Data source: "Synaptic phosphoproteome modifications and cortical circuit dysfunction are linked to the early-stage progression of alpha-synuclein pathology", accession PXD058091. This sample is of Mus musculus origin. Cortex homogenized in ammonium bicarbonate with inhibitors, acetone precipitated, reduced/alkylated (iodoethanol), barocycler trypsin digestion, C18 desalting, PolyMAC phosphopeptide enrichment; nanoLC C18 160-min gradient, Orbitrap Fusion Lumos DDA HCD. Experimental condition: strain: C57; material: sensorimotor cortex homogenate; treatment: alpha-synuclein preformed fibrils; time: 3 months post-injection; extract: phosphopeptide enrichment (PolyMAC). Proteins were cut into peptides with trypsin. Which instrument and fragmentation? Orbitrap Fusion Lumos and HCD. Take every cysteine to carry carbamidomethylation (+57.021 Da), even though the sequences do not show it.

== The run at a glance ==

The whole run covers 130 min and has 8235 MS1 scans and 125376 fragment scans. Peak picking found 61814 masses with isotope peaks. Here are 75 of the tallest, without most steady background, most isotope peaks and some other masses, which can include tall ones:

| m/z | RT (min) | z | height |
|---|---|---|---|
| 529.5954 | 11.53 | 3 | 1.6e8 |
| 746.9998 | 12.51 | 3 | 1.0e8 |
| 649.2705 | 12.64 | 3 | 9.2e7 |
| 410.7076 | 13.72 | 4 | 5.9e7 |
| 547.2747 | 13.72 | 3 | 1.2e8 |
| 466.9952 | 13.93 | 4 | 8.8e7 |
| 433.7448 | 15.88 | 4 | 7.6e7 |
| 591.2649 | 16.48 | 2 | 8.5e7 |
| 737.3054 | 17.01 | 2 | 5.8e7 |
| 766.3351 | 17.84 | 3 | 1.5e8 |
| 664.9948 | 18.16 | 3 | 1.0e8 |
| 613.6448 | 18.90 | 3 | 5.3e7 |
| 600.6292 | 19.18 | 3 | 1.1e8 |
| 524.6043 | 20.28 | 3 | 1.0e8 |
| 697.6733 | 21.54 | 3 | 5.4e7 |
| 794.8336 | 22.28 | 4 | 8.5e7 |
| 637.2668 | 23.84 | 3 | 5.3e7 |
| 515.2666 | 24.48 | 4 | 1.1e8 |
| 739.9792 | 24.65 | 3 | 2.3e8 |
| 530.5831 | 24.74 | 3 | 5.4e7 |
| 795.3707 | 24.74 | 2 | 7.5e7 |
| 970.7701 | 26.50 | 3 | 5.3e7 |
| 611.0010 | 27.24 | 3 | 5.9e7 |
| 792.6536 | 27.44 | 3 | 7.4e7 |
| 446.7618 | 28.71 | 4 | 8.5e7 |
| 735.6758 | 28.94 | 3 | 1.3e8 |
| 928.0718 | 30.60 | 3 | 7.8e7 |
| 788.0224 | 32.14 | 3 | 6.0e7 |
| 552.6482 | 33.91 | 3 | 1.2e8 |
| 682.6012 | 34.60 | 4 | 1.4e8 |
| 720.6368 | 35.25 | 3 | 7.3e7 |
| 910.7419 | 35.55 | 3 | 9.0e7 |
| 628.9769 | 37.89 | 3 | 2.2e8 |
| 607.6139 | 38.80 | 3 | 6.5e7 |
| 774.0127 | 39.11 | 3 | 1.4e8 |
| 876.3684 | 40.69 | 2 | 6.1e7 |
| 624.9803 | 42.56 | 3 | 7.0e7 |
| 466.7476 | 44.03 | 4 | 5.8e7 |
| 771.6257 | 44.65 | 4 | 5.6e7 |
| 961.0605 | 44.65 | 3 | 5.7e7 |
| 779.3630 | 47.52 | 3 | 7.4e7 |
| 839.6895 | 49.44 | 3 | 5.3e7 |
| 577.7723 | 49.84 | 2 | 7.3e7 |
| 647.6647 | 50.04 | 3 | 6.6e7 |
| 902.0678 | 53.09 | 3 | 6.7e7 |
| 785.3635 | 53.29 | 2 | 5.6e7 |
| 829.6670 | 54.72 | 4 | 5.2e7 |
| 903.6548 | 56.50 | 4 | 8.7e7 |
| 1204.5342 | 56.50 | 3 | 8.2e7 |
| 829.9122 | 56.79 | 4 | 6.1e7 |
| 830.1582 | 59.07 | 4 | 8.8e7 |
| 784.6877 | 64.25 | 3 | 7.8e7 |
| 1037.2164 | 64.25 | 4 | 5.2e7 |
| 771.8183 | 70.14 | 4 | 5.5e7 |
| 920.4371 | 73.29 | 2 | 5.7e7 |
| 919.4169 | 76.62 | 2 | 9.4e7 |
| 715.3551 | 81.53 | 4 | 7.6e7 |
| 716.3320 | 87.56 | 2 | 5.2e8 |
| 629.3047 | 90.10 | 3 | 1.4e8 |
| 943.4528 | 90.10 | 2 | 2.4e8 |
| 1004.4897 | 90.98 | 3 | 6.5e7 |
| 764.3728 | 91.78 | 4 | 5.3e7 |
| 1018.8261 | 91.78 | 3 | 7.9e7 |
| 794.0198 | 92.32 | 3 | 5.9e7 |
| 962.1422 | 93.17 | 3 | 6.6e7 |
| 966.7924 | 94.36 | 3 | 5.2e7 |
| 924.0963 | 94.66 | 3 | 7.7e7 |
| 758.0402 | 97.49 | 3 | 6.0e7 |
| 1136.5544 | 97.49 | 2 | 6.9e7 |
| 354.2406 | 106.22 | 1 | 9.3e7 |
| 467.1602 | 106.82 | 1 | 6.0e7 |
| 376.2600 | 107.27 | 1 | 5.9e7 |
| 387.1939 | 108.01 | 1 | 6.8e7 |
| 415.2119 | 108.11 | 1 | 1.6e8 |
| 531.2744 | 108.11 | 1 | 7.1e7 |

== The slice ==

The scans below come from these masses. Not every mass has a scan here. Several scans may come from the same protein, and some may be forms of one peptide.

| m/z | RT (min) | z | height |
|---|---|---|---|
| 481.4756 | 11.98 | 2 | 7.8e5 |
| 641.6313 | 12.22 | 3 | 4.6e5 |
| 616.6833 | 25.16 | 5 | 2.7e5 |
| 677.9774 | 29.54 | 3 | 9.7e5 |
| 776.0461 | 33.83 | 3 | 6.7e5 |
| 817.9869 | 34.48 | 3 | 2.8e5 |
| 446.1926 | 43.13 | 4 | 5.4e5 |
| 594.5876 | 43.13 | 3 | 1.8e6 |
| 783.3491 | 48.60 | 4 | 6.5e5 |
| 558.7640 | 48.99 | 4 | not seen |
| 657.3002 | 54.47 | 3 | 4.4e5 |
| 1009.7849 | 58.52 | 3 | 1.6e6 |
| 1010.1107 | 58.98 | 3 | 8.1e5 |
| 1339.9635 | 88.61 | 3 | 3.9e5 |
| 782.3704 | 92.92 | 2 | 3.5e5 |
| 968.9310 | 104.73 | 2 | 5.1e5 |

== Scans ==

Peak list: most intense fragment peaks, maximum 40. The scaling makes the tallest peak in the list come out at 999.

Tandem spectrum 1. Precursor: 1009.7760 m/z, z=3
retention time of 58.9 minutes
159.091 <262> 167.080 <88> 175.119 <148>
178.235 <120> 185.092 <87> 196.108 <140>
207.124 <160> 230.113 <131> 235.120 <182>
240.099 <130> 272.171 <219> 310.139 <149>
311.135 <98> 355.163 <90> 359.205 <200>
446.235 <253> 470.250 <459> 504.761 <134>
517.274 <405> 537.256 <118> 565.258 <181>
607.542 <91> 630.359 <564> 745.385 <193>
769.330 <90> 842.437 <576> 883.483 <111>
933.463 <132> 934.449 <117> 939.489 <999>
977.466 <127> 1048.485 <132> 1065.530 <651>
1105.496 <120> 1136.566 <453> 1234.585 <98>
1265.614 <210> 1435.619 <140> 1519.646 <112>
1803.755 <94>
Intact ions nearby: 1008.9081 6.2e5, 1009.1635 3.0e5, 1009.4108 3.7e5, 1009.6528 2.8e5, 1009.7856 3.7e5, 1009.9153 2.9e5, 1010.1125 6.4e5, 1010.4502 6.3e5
Peak labels: y1 = 175.119, y2 = 272.171, y3 = 359.205, y4 = 446.235, y5 = 517.274, y6 = 630.359, y7 = 745.385, y8 = 842.437, y9 = 939.489, y9^2+ = 470.250, b5 = 565.258, b9 = 933.463, b10 = 1048.485, b11 = 1105.496, b15 = 1435.619, y10-H3PO4^2+ = 504.761, y11-H3PO4 = 1065.530, y12-H3PO4 = 1136.566, y13-H3PO4 = 1265.614, a5 = 537.256, internal SP-H2O = 167.080, internal SP = 185.092, internal PH-CO = 207.124, internal TQ = 230.113, internal PH = 235.120, internal PPD = 310.139, immonium W = 159.091
Possible identities:
1. GSWPHPTGLDGGSGETQEAGS(ph)PPDLASSPR (99%)
Source protein: Transmembrane protein 200C (Tmem200c, J3QK46)

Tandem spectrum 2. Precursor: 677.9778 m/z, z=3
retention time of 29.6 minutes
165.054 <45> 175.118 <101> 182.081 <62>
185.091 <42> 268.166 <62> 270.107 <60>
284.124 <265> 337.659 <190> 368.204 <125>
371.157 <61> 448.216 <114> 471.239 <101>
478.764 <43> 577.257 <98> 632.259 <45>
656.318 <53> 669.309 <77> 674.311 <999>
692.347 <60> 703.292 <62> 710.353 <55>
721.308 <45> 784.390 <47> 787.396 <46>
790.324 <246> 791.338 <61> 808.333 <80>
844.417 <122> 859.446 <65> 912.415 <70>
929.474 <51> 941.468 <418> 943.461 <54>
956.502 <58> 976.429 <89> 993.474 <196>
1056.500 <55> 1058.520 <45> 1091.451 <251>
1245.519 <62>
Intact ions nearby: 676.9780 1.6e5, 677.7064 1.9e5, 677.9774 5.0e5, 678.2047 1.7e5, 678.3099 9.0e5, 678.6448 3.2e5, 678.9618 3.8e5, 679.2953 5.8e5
Peak labels: y1 = 175.118, y4 = 448.216, y5 = 577.257, y6 = 674.311, y6^2+ = 337.659, y7 = 787.396, y8 = 844.417, y9 = 941.468, y9^2+ = 471.239, y10 = 1056.500, y13^2+ = 656.318, b7 = 721.308, b8 = 808.333, b10 = 976.429, b11 = 1091.451, b13 = 1245.519, b4-H3PO4 = 368.204, b6-H2O = 632.259, b7-H2O = 703.292, b8-H3PO4 = 710.353, b8-H2O = 790.324, b11-H3PO4 = 993.474, internal PS = 185.091, internal PGL = 268.166, internal DPG = 270.107, internal PAD = 284.124, internal SPAD = 371.157
Possible identities:
1. ARAS(ph)PSASPADPGLPEGSER (98%)
Source protein: Regulator of G-protein signaling 20 (Rgs20, Q9QZB1)

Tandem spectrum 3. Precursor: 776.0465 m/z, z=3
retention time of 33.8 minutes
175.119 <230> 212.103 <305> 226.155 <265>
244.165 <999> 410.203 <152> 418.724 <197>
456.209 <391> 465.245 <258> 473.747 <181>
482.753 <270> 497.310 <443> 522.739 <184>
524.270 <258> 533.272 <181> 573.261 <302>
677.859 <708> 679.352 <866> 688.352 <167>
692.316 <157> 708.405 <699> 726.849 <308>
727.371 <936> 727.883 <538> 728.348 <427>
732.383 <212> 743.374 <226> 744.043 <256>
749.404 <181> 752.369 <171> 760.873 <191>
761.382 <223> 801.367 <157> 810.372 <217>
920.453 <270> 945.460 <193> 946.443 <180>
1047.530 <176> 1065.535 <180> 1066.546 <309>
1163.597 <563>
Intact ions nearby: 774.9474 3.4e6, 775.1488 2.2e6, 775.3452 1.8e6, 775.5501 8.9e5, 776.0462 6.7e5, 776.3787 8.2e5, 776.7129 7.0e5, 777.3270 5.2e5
Peak labels: y2 = 244.165, y5 = 497.310, y7 = 708.405, y11 = 1066.546, y12 = 1163.597, y19^2+ = 945.460, y2-H2O = 226.155, y14-NH3^2+ = 688.352, b6-H2O = 692.316, b7-H3PO4 = 749.404, b8-H3PO4^2+ = 418.724, b9-H3PO4^2+ = 482.753, b9-H2O^2+ = 522.739, b10-H3PO4 = 1065.535, b10-H3PO4^2+ = 533.272, b10-H2O^2+ = 573.261, b15-H3PO4^2+ = 760.873, b15-NH3^2+ = 801.367, parent-H3PO4^3+ = 743.374, internal PN = 212.103, internal PGSVD = 456.209, internal PNPGV = 465.245
Possible identities:
1. RLS(ph)SVSHSQTPGSVDPNPGVPK (35%)
2. RLSS(ph)VSHSQTPGSVDPNPGVPK (30%)
3. RLSSVS(ph)HSQTPGSVDPNPGVPK (15%)
4. RLSSVSHS(ph)QTPGSVDPNPGVPK (10%)
Positional isomers that this scan does not fully resolve.
Source protein: G-protein coupled receptor 165 (Gpr165, Q3V3A3)

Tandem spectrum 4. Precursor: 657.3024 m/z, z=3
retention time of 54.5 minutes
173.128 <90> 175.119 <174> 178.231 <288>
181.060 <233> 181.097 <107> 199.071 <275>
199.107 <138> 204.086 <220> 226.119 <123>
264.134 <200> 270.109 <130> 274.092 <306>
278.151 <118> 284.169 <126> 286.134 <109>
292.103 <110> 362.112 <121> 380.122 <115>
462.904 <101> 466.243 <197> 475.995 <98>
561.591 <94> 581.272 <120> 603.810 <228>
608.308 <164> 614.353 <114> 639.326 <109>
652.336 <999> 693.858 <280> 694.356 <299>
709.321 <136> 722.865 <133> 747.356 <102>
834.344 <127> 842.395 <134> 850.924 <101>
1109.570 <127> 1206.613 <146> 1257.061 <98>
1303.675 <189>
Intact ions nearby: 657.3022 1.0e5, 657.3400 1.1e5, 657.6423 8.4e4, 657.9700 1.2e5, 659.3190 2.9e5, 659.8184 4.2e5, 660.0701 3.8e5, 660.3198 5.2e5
Peak labels: y1 = 175.119, y4 = 466.243, y5 = 581.272, y10 = 1109.570, y11 = 1206.613, y11^2+ = 603.810, y12 = 1303.675, y12^2+ = 652.336, y13-H3PO4^2+ = 693.858, b2-H2O = 199.071, b3-H2O = 270.109, internal PT-H2O = 181.097, internal PT = 199.107, internal PTT(ph)-H2O = 362.112, internal PTT(ph) = 380.122, y13-H3PO4^2+ isotope = 694.356
Possible identities:
1. (ac)-SSAPTT(ph)PPSVDKVDGFSR (50%)
2. (ac)-SS(ph)APTTPPSVDKVDGFSR (25%)
3. (ac)-S(ph)SAPTTPPSVDKVDGFSR (15%)
Positional isomers that this scan does not fully resolve.
Source protein: Serine/threonine-protein phosphatase 2A 56 kDa regulatory subunit epsilon isoform (Ppp2r5e, Q61151)

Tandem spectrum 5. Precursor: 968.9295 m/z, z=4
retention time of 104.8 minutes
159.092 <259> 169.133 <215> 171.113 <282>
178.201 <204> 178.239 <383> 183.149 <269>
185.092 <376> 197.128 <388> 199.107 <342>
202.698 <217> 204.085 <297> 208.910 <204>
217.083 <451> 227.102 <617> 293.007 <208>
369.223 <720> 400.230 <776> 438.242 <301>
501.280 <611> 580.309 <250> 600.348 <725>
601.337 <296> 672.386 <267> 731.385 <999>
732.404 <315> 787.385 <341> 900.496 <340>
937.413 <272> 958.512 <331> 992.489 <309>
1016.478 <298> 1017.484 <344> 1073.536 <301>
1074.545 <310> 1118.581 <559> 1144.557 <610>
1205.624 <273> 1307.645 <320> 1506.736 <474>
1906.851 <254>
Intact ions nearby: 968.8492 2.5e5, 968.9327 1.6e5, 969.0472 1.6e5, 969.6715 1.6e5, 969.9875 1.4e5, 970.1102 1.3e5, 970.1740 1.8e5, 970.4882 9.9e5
Peak labels: y4 = 400.230, y5 = 501.280, y6 = 600.348, y7 = 731.385, y9 = 958.512, y10 = 1073.536, y12 = 1307.645, y14 = 1506.736, b2 = 217.083, y17-NH3 = 1906.851, immonium W = 159.092, y10 isotope = 1074.545
Possible identities:
1. TDIPACEES(ph)PTPTLEEVCAWAQSFDNLMVTPAGR (65%)
2. TDIPACEESPT(ph)PTLEEVCAWAQSFDNLMVTPAGR (20%)
Positional isomers that this scan does not fully resolve.
Source protein: Regulator of G-protein signaling 20 (Rgs20, Q9QZB1)

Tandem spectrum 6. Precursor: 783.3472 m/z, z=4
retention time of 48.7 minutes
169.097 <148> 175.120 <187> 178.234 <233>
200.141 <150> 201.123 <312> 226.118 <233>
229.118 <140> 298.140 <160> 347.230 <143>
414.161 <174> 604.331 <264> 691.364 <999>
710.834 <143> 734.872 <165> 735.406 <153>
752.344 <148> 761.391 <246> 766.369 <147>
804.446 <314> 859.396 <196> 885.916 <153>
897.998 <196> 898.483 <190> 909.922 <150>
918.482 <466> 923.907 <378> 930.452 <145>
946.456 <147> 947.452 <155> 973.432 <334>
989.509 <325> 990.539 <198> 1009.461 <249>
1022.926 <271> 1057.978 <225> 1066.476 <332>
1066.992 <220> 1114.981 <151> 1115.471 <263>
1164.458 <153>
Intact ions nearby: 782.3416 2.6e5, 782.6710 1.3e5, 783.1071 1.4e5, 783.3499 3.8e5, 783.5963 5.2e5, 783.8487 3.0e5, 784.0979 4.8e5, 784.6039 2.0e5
Peak labels: y3 = 347.230, y5 = 604.331, y6 = 691.364, y7 = 804.446, y8 = 918.482, y9 = 989.509, b2 = 229.118, b3-H3PO4 = 298.140, b22-H3PO4^2+ = 1114.981, a2 = 201.123
Possible identities:
1. VES(ph)EES(ph)GDEEGKKHGGGGIVANLSEQSLK (90%)
Source protein: Protein phosphatase 1 regulatory subunit 7 (Ppp1r7, Q3UM45)

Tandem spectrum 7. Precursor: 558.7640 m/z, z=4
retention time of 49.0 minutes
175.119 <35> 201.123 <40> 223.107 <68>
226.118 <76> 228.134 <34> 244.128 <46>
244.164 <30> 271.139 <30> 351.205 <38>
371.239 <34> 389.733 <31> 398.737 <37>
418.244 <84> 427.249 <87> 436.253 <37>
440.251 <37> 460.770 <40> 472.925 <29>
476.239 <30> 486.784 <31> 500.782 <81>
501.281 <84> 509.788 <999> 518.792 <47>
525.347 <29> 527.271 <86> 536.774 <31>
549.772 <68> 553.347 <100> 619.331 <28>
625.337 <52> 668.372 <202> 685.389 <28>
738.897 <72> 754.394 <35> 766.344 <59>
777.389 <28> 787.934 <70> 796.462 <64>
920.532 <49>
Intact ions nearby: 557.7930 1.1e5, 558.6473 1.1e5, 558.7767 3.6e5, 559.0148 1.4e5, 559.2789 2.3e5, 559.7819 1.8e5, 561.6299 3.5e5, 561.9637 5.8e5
Peak labels: y1 = 175.119, y5 = 527.271, y7 = 754.394, y12^2+ = 625.337, b3 = 228.134
Possible identities:
1. LGGAVEDSSS(ph)PPSTLNLSGAHR (40%)
2. LGGAVEDS(ph)SSPPSTLNLSGAHR (10%)
3. LGGAVEDSS(ph)SPPSTLNLSGAHR (10%)
Positional isomers that this scan does not fully resolve.
Source protein: Caytaxin (Atcay, Q8BHE3), if the peptide is right

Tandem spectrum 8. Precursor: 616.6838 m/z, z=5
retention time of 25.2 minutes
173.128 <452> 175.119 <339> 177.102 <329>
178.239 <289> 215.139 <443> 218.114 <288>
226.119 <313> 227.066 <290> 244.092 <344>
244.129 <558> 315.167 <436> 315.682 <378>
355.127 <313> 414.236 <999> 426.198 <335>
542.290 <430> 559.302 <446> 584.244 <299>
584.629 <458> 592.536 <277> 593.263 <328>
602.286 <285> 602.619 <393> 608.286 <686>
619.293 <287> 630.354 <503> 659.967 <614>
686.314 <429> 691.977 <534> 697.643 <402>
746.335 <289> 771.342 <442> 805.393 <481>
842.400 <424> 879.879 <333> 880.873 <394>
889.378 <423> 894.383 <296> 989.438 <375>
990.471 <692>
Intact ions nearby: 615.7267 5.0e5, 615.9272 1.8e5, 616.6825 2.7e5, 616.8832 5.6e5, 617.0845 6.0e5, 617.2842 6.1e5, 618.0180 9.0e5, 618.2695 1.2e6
Peak labels: y2 = 218.114, y8 = 771.342, y20^3+ = 697.643, y25^3+ = 889.378, b2 = 244.129, b3 = 315.167, b4 = 414.236, b5 = 542.290, b8 = 842.400, y17-H2O^2+ = 879.879, b2-H2O = 226.119
Possible identities:
1. KDAVQQDGFNSLNTAHTTENHGTGNHSAQ (90%)
Source protein: Serine/threonine-protein phosphatase 2B catalytic subunit beta isoform (Ppp3cb, P48453)

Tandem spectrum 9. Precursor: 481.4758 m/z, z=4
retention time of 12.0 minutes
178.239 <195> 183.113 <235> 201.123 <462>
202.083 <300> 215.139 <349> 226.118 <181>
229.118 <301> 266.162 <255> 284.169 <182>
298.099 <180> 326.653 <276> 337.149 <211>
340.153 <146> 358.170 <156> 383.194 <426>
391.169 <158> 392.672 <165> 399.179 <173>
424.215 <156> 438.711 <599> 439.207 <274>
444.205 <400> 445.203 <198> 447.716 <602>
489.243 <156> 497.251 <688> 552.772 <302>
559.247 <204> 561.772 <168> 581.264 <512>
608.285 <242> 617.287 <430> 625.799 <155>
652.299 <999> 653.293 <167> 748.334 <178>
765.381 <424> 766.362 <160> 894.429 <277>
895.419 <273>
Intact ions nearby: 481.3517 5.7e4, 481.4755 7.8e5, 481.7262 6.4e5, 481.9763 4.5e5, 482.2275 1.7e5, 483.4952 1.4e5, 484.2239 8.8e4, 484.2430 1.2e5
Peak labels: y2 = 284.169, y3 = 444.205, y4 = 581.264, y5 = 652.299, y5^2+ = 326.653, y6 = 765.381, y6^2+ = 383.194, y7 = 894.429, y7^2+ = 447.716, y8^2+ = 497.251, y9^2+ = 561.772, y10^2+ = 625.799, y14^4+ = 399.179, b2 = 202.083, b4 = 445.203, b6 = 559.247, b7^2+ = 337.149, y2-H2O = 266.162, y7-H2O^2+ = 438.711, y7-NH3^2+ = 439.207, y9-H2O^2+ = 552.772, y10-NH3^2+ = 617.287, b8-NH3^2+ = 392.672, internal EV-CO = 201.123, internal EV = 229.118, internal HC = 298.099, internal NKN(deam) = 358.170
Possible identities:
1. SNKN(deam)GGNQEVEIAHCHK (95%)
Source protein: cAMP-dependent protein kinase type II-alpha regulatory subunit (Prkar2a, P12367)

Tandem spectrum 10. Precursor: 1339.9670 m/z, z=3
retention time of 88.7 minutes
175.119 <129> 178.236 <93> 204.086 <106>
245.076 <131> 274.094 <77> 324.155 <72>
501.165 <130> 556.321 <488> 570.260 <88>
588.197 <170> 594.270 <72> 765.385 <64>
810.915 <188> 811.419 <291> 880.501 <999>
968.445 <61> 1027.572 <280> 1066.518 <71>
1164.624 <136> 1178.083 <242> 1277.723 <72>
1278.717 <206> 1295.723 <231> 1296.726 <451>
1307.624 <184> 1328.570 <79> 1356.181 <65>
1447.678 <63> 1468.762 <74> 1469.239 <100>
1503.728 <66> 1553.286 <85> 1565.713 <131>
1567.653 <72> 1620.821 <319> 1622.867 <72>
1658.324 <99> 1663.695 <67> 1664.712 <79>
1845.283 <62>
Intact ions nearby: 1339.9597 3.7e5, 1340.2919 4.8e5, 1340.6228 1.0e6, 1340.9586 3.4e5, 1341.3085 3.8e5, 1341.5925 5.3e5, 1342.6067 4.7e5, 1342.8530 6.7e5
Peak labels: y1 = 175.119, y6 = 556.321, y9 = 880.501, y10 = 1027.572, y11 = 1164.624, y17 = 1620.821, y17^2+ = 810.915, y23^2+ = 1178.083, y31^2+ = 1658.324, b14 = 1663.695, b4-H2O = 501.165, b5-H2O = 588.197, b14-H3PO4 = 1565.713, internal DE = 245.076, internal PPE = 324.155, y17^2+ isotope = 811.419, b14 isotope = 1664.712
Possible identities:
1. (ac)-MDETSPLVS(ph)PERAQPPEYTFPSGSGAHFPQVPGGAVR (25%)
2. (ac)-MDETS(ph)PLVSPERAQPPEYTFPSGSGAHFPQVPGGAVR (20%)
3. (ac)-MDET(ph)SPLVSPERAQPPEYTFPSGSGAHFPQVPGGAVR (10%)
Positional isomers that this scan does not fully resolve.
Source protein: Phosphatidylinositol 4-kinase type 2-alpha (Pi4k2a, Q2TBE6), if the peptide is right

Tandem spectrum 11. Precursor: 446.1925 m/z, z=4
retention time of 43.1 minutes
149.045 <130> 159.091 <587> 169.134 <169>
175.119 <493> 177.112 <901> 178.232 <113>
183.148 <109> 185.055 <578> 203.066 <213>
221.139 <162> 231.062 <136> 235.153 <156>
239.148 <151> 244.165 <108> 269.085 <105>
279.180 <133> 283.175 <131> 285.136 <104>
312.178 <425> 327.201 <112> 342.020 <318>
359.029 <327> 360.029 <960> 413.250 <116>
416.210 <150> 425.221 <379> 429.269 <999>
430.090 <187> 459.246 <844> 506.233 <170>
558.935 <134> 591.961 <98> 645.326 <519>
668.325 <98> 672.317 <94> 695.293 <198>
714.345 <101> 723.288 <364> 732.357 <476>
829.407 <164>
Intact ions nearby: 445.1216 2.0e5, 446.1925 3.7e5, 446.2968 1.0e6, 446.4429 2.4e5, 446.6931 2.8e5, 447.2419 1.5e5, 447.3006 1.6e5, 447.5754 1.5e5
Peak labels: y1 = 175.119, y2 = 312.178, y3 = 459.246, y4 = 645.326, y5 = 732.357, y6 = 829.407, b2 = 231.062, y5-H2O = 714.345, a2 = 203.066, internal YRGE = 506.233, immonium W = 159.091
Possible identities:
1. DDGCYRGEPSWFHR (99%)
Source protein: Transgelin-3 (Tagln3, Q9R1Q8)

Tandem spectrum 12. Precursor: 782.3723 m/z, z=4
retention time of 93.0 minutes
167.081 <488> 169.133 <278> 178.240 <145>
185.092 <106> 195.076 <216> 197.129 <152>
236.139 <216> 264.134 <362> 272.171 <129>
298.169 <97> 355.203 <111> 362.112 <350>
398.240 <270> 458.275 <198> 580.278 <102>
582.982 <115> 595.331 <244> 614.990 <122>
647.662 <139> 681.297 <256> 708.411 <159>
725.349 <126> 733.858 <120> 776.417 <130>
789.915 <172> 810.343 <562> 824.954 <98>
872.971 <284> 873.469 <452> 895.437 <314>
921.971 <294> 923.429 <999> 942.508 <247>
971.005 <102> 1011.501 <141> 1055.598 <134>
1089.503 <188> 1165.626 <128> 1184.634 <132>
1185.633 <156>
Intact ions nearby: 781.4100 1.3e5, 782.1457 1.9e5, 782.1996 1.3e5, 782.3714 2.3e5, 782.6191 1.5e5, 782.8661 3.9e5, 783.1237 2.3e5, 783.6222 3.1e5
Peak labels: y2 = 272.171, y4 = 458.275, y5 = 595.331, y5^2+ = 298.169, y6 = 708.411, y8 = 942.508, y9 = 1055.598, y10 = 1184.634, y16^2+ = 921.971, b5 = 681.297, b6 = 810.343, b7 = 923.429, y16-H3PO4^2+ = 872.971, b9-H3PO4 = 1089.503, internal VP-CO = 169.133, internal VP = 197.129, internal PS(ph)P = 362.112, y16-H3PO4^2+ isotope = 873.469, y10 isotope = 1185.633
Possible identities:
1. FRDFDELPS(ph)PPPS(ph)PTVEISFLHSVPR (80%)
2. FRDFDELPS(ph)PPPSPT(ph)VEISFLHSVPR (10%)
Positional isomers that this scan does not fully resolve.
Source protein: G-protein coupled receptor 165 (Gpr165, Q3V3A3)

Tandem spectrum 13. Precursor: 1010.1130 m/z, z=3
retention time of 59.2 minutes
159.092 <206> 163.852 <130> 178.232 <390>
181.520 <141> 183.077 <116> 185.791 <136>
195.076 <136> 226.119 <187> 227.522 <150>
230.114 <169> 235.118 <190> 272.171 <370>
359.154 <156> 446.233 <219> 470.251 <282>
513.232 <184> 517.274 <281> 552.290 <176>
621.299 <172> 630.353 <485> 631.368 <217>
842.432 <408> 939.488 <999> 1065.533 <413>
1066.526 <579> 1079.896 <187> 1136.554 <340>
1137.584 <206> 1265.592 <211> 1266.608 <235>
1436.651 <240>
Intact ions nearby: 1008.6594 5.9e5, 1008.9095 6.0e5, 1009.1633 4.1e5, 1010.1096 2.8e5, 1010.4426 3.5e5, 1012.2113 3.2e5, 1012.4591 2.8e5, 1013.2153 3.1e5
Peak labels: y2 = 272.171, y4 = 446.233, y5 = 517.274, y6 = 630.353, y8 = 842.432, y9 = 939.488, y9^2+ = 470.251, y11-H3PO4 = 1065.533, y12-H3PO4 = 1136.554, y13-H3PO4 = 1265.592, y29-H3PO4^2+ = 1436.651, internal TQ = 230.114, internal PH = 235.118, internal ETQ = 359.154, immonium W = 159.092
Possible identities:
1. GSWPHPTGLDGGSGETQEAGS(ph)PPDLASSPR as its M+1 isotope (90%)
Source protein: Transmembrane protein 200C (Tmem200c, J3QK46)

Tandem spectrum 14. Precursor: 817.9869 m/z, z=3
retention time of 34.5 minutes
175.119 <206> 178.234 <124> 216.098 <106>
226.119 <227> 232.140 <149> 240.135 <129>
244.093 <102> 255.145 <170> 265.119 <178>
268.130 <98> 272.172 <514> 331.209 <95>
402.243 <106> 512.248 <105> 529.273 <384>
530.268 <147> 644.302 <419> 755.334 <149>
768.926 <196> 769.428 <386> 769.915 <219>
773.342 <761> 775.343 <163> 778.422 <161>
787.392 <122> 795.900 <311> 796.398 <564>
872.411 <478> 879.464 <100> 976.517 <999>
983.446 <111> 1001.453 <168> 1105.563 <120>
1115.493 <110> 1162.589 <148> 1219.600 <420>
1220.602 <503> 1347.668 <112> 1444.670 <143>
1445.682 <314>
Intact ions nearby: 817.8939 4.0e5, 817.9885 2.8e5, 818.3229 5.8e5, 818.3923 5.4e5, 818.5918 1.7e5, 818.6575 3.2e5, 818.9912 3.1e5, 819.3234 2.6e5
Peak labels: y1 = 175.119, y2 = 272.172, y4 = 529.273, y5 = 644.302, y6 = 773.342, y7 = 872.411, y8 = 1001.453, y9 = 1115.493, y2-NH3 = 255.145, y4-NH3 = 512.248, y6-H2O = 755.334, y8-H2O = 983.446, a2 = 265.119
Possible identities:
1. YEKEFGDGS(ph)DENEVEDQEPR (90%)
Source protein: DnaJ homolog subfamily C member 21 (Dnajc21, E9Q8D0)

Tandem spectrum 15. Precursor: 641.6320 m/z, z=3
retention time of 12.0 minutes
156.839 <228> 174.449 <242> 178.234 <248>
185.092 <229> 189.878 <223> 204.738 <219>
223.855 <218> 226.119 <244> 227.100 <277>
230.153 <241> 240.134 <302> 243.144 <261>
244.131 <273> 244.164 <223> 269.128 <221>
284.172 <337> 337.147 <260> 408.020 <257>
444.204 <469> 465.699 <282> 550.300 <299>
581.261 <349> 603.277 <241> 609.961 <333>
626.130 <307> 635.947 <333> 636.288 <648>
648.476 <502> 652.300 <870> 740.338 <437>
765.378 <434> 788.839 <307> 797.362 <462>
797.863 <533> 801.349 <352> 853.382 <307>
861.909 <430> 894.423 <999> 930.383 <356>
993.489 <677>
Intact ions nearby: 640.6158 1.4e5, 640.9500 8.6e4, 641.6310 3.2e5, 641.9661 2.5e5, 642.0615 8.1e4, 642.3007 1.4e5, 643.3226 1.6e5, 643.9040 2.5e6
Same neutral mass as scan 9, at another charge and at about the same time. A modification may sit on another residue here, which would move the fragments between the two sites. Recurring here: that scan's b7^2+, y2, y3, y4, y5, y6 and y7.
Peak labels: y2 = 284.172, y3 = 444.204, y4 = 581.261, y5 = 652.300, y6 = 765.378, y7 = 894.423, y8 = 993.489, y14^2+ = 797.362, b7^2+ = 337.147, b8 = 801.349, b9 = 930.383, b9^2+ = 465.699, b12^2+ = 636.288, b14^2+ = 740.338, y14-NH3^2+ = 788.839, parent-NH3^3+ = 635.947, internal NK = 243.144, y14^2+ isotope = 797.863
Possible identities:
1. SNKNGGN(deam)QEVEIAHCHK (55%)
2. SNKN(deam)GGNQEVEIAHCHK (30%)
3. SNKNGGNQ(deam)EVEIAHCHK (10%)
Positional isomers that this scan does not fully resolve.
Source protein: cAMP-dependent protein kinase type II-alpha regulatory subunit (Prkar2a, P12367)

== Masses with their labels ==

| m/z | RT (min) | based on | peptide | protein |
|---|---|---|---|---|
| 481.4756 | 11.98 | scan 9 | SNKN(deam)GGNQEVEIAHCHK | Prkar2a |
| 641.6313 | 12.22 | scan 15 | SNKNGGN(deam)QEVEIAHCHK (site uncertain) | Prkar2a |
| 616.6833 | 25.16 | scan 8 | KDAVQQDGFNSLNTAHTTENHGTGNHSAQ | Ppp3cb |
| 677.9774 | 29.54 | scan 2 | ARAS(ph)PSASPADPGLPEGSER | Rgs20 |
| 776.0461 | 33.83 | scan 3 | RLS(ph)SVSHSQTPGSVDPNPGVPK (site uncertain) | Gpr165 |
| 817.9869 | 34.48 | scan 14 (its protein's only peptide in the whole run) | YEKEFGDGS(ph)DENEVEDQEPR | Dnajc21 (rests on one peptide) |
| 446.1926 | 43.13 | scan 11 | DDGCYRGEPSWFHR | Tagln3 |
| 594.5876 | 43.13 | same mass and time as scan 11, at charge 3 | DDGCYRGEPSWFHR | Tagln3 |
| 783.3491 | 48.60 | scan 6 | VES(ph)EES(ph)GDEEGKKHGGGGIVANLSEQSLK | Ppp1r7 |
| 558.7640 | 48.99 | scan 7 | LGGAVEDSSS(ph)PPSTLNLSGAHR (only a guess) | Atcay, if the peptide is right |
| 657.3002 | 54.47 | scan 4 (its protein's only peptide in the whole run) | (ac)-SSAPTT(ph)PPSVDKVDGFSR (site uncertain) | Ppp2r5e (rests on one peptide) |
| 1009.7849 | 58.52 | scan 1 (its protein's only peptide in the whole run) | GSWPHPTGLDGGSGETQEAGS(ph)PPDLASSPR | Tmem200c (rests on one peptide) |
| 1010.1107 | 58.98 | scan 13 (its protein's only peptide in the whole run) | GSWPHPTGLDGGSGETQEAGS(ph)PPDLASSPR as its M+1 isotope | Tmem200c (rests on one peptide) |
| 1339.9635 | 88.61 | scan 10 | (ac)-MDETSPLVS(ph)PERAQPPEYTFPSGSGAHFPQVPGGAVR (only a guess) | Pi4k2a, if the peptide is right |
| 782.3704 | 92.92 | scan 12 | FRDFDELPS(ph)PPPS(ph)PTVEISFLHSVPR (site uncertain) | Gpr165 |
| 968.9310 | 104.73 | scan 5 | TDIPACEES(ph)PTPTLEEVCAWAQSFDNLMVTPAGR (site uncertain) | Rgs20 |

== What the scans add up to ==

- Scans 2 and 5: 2 peptides of Regulator of G-protein signaling 20 (Rgs20, Q9QZB1). These scans cover residues 10-29 and 91-124 of its 239 residues.
- Scans 3 and 12: 2 peptides of G-protein coupled receptor 165 (Gpr165, Q3V3A3). These scans cover residues 404-425 and 429-454 of its 455 residues.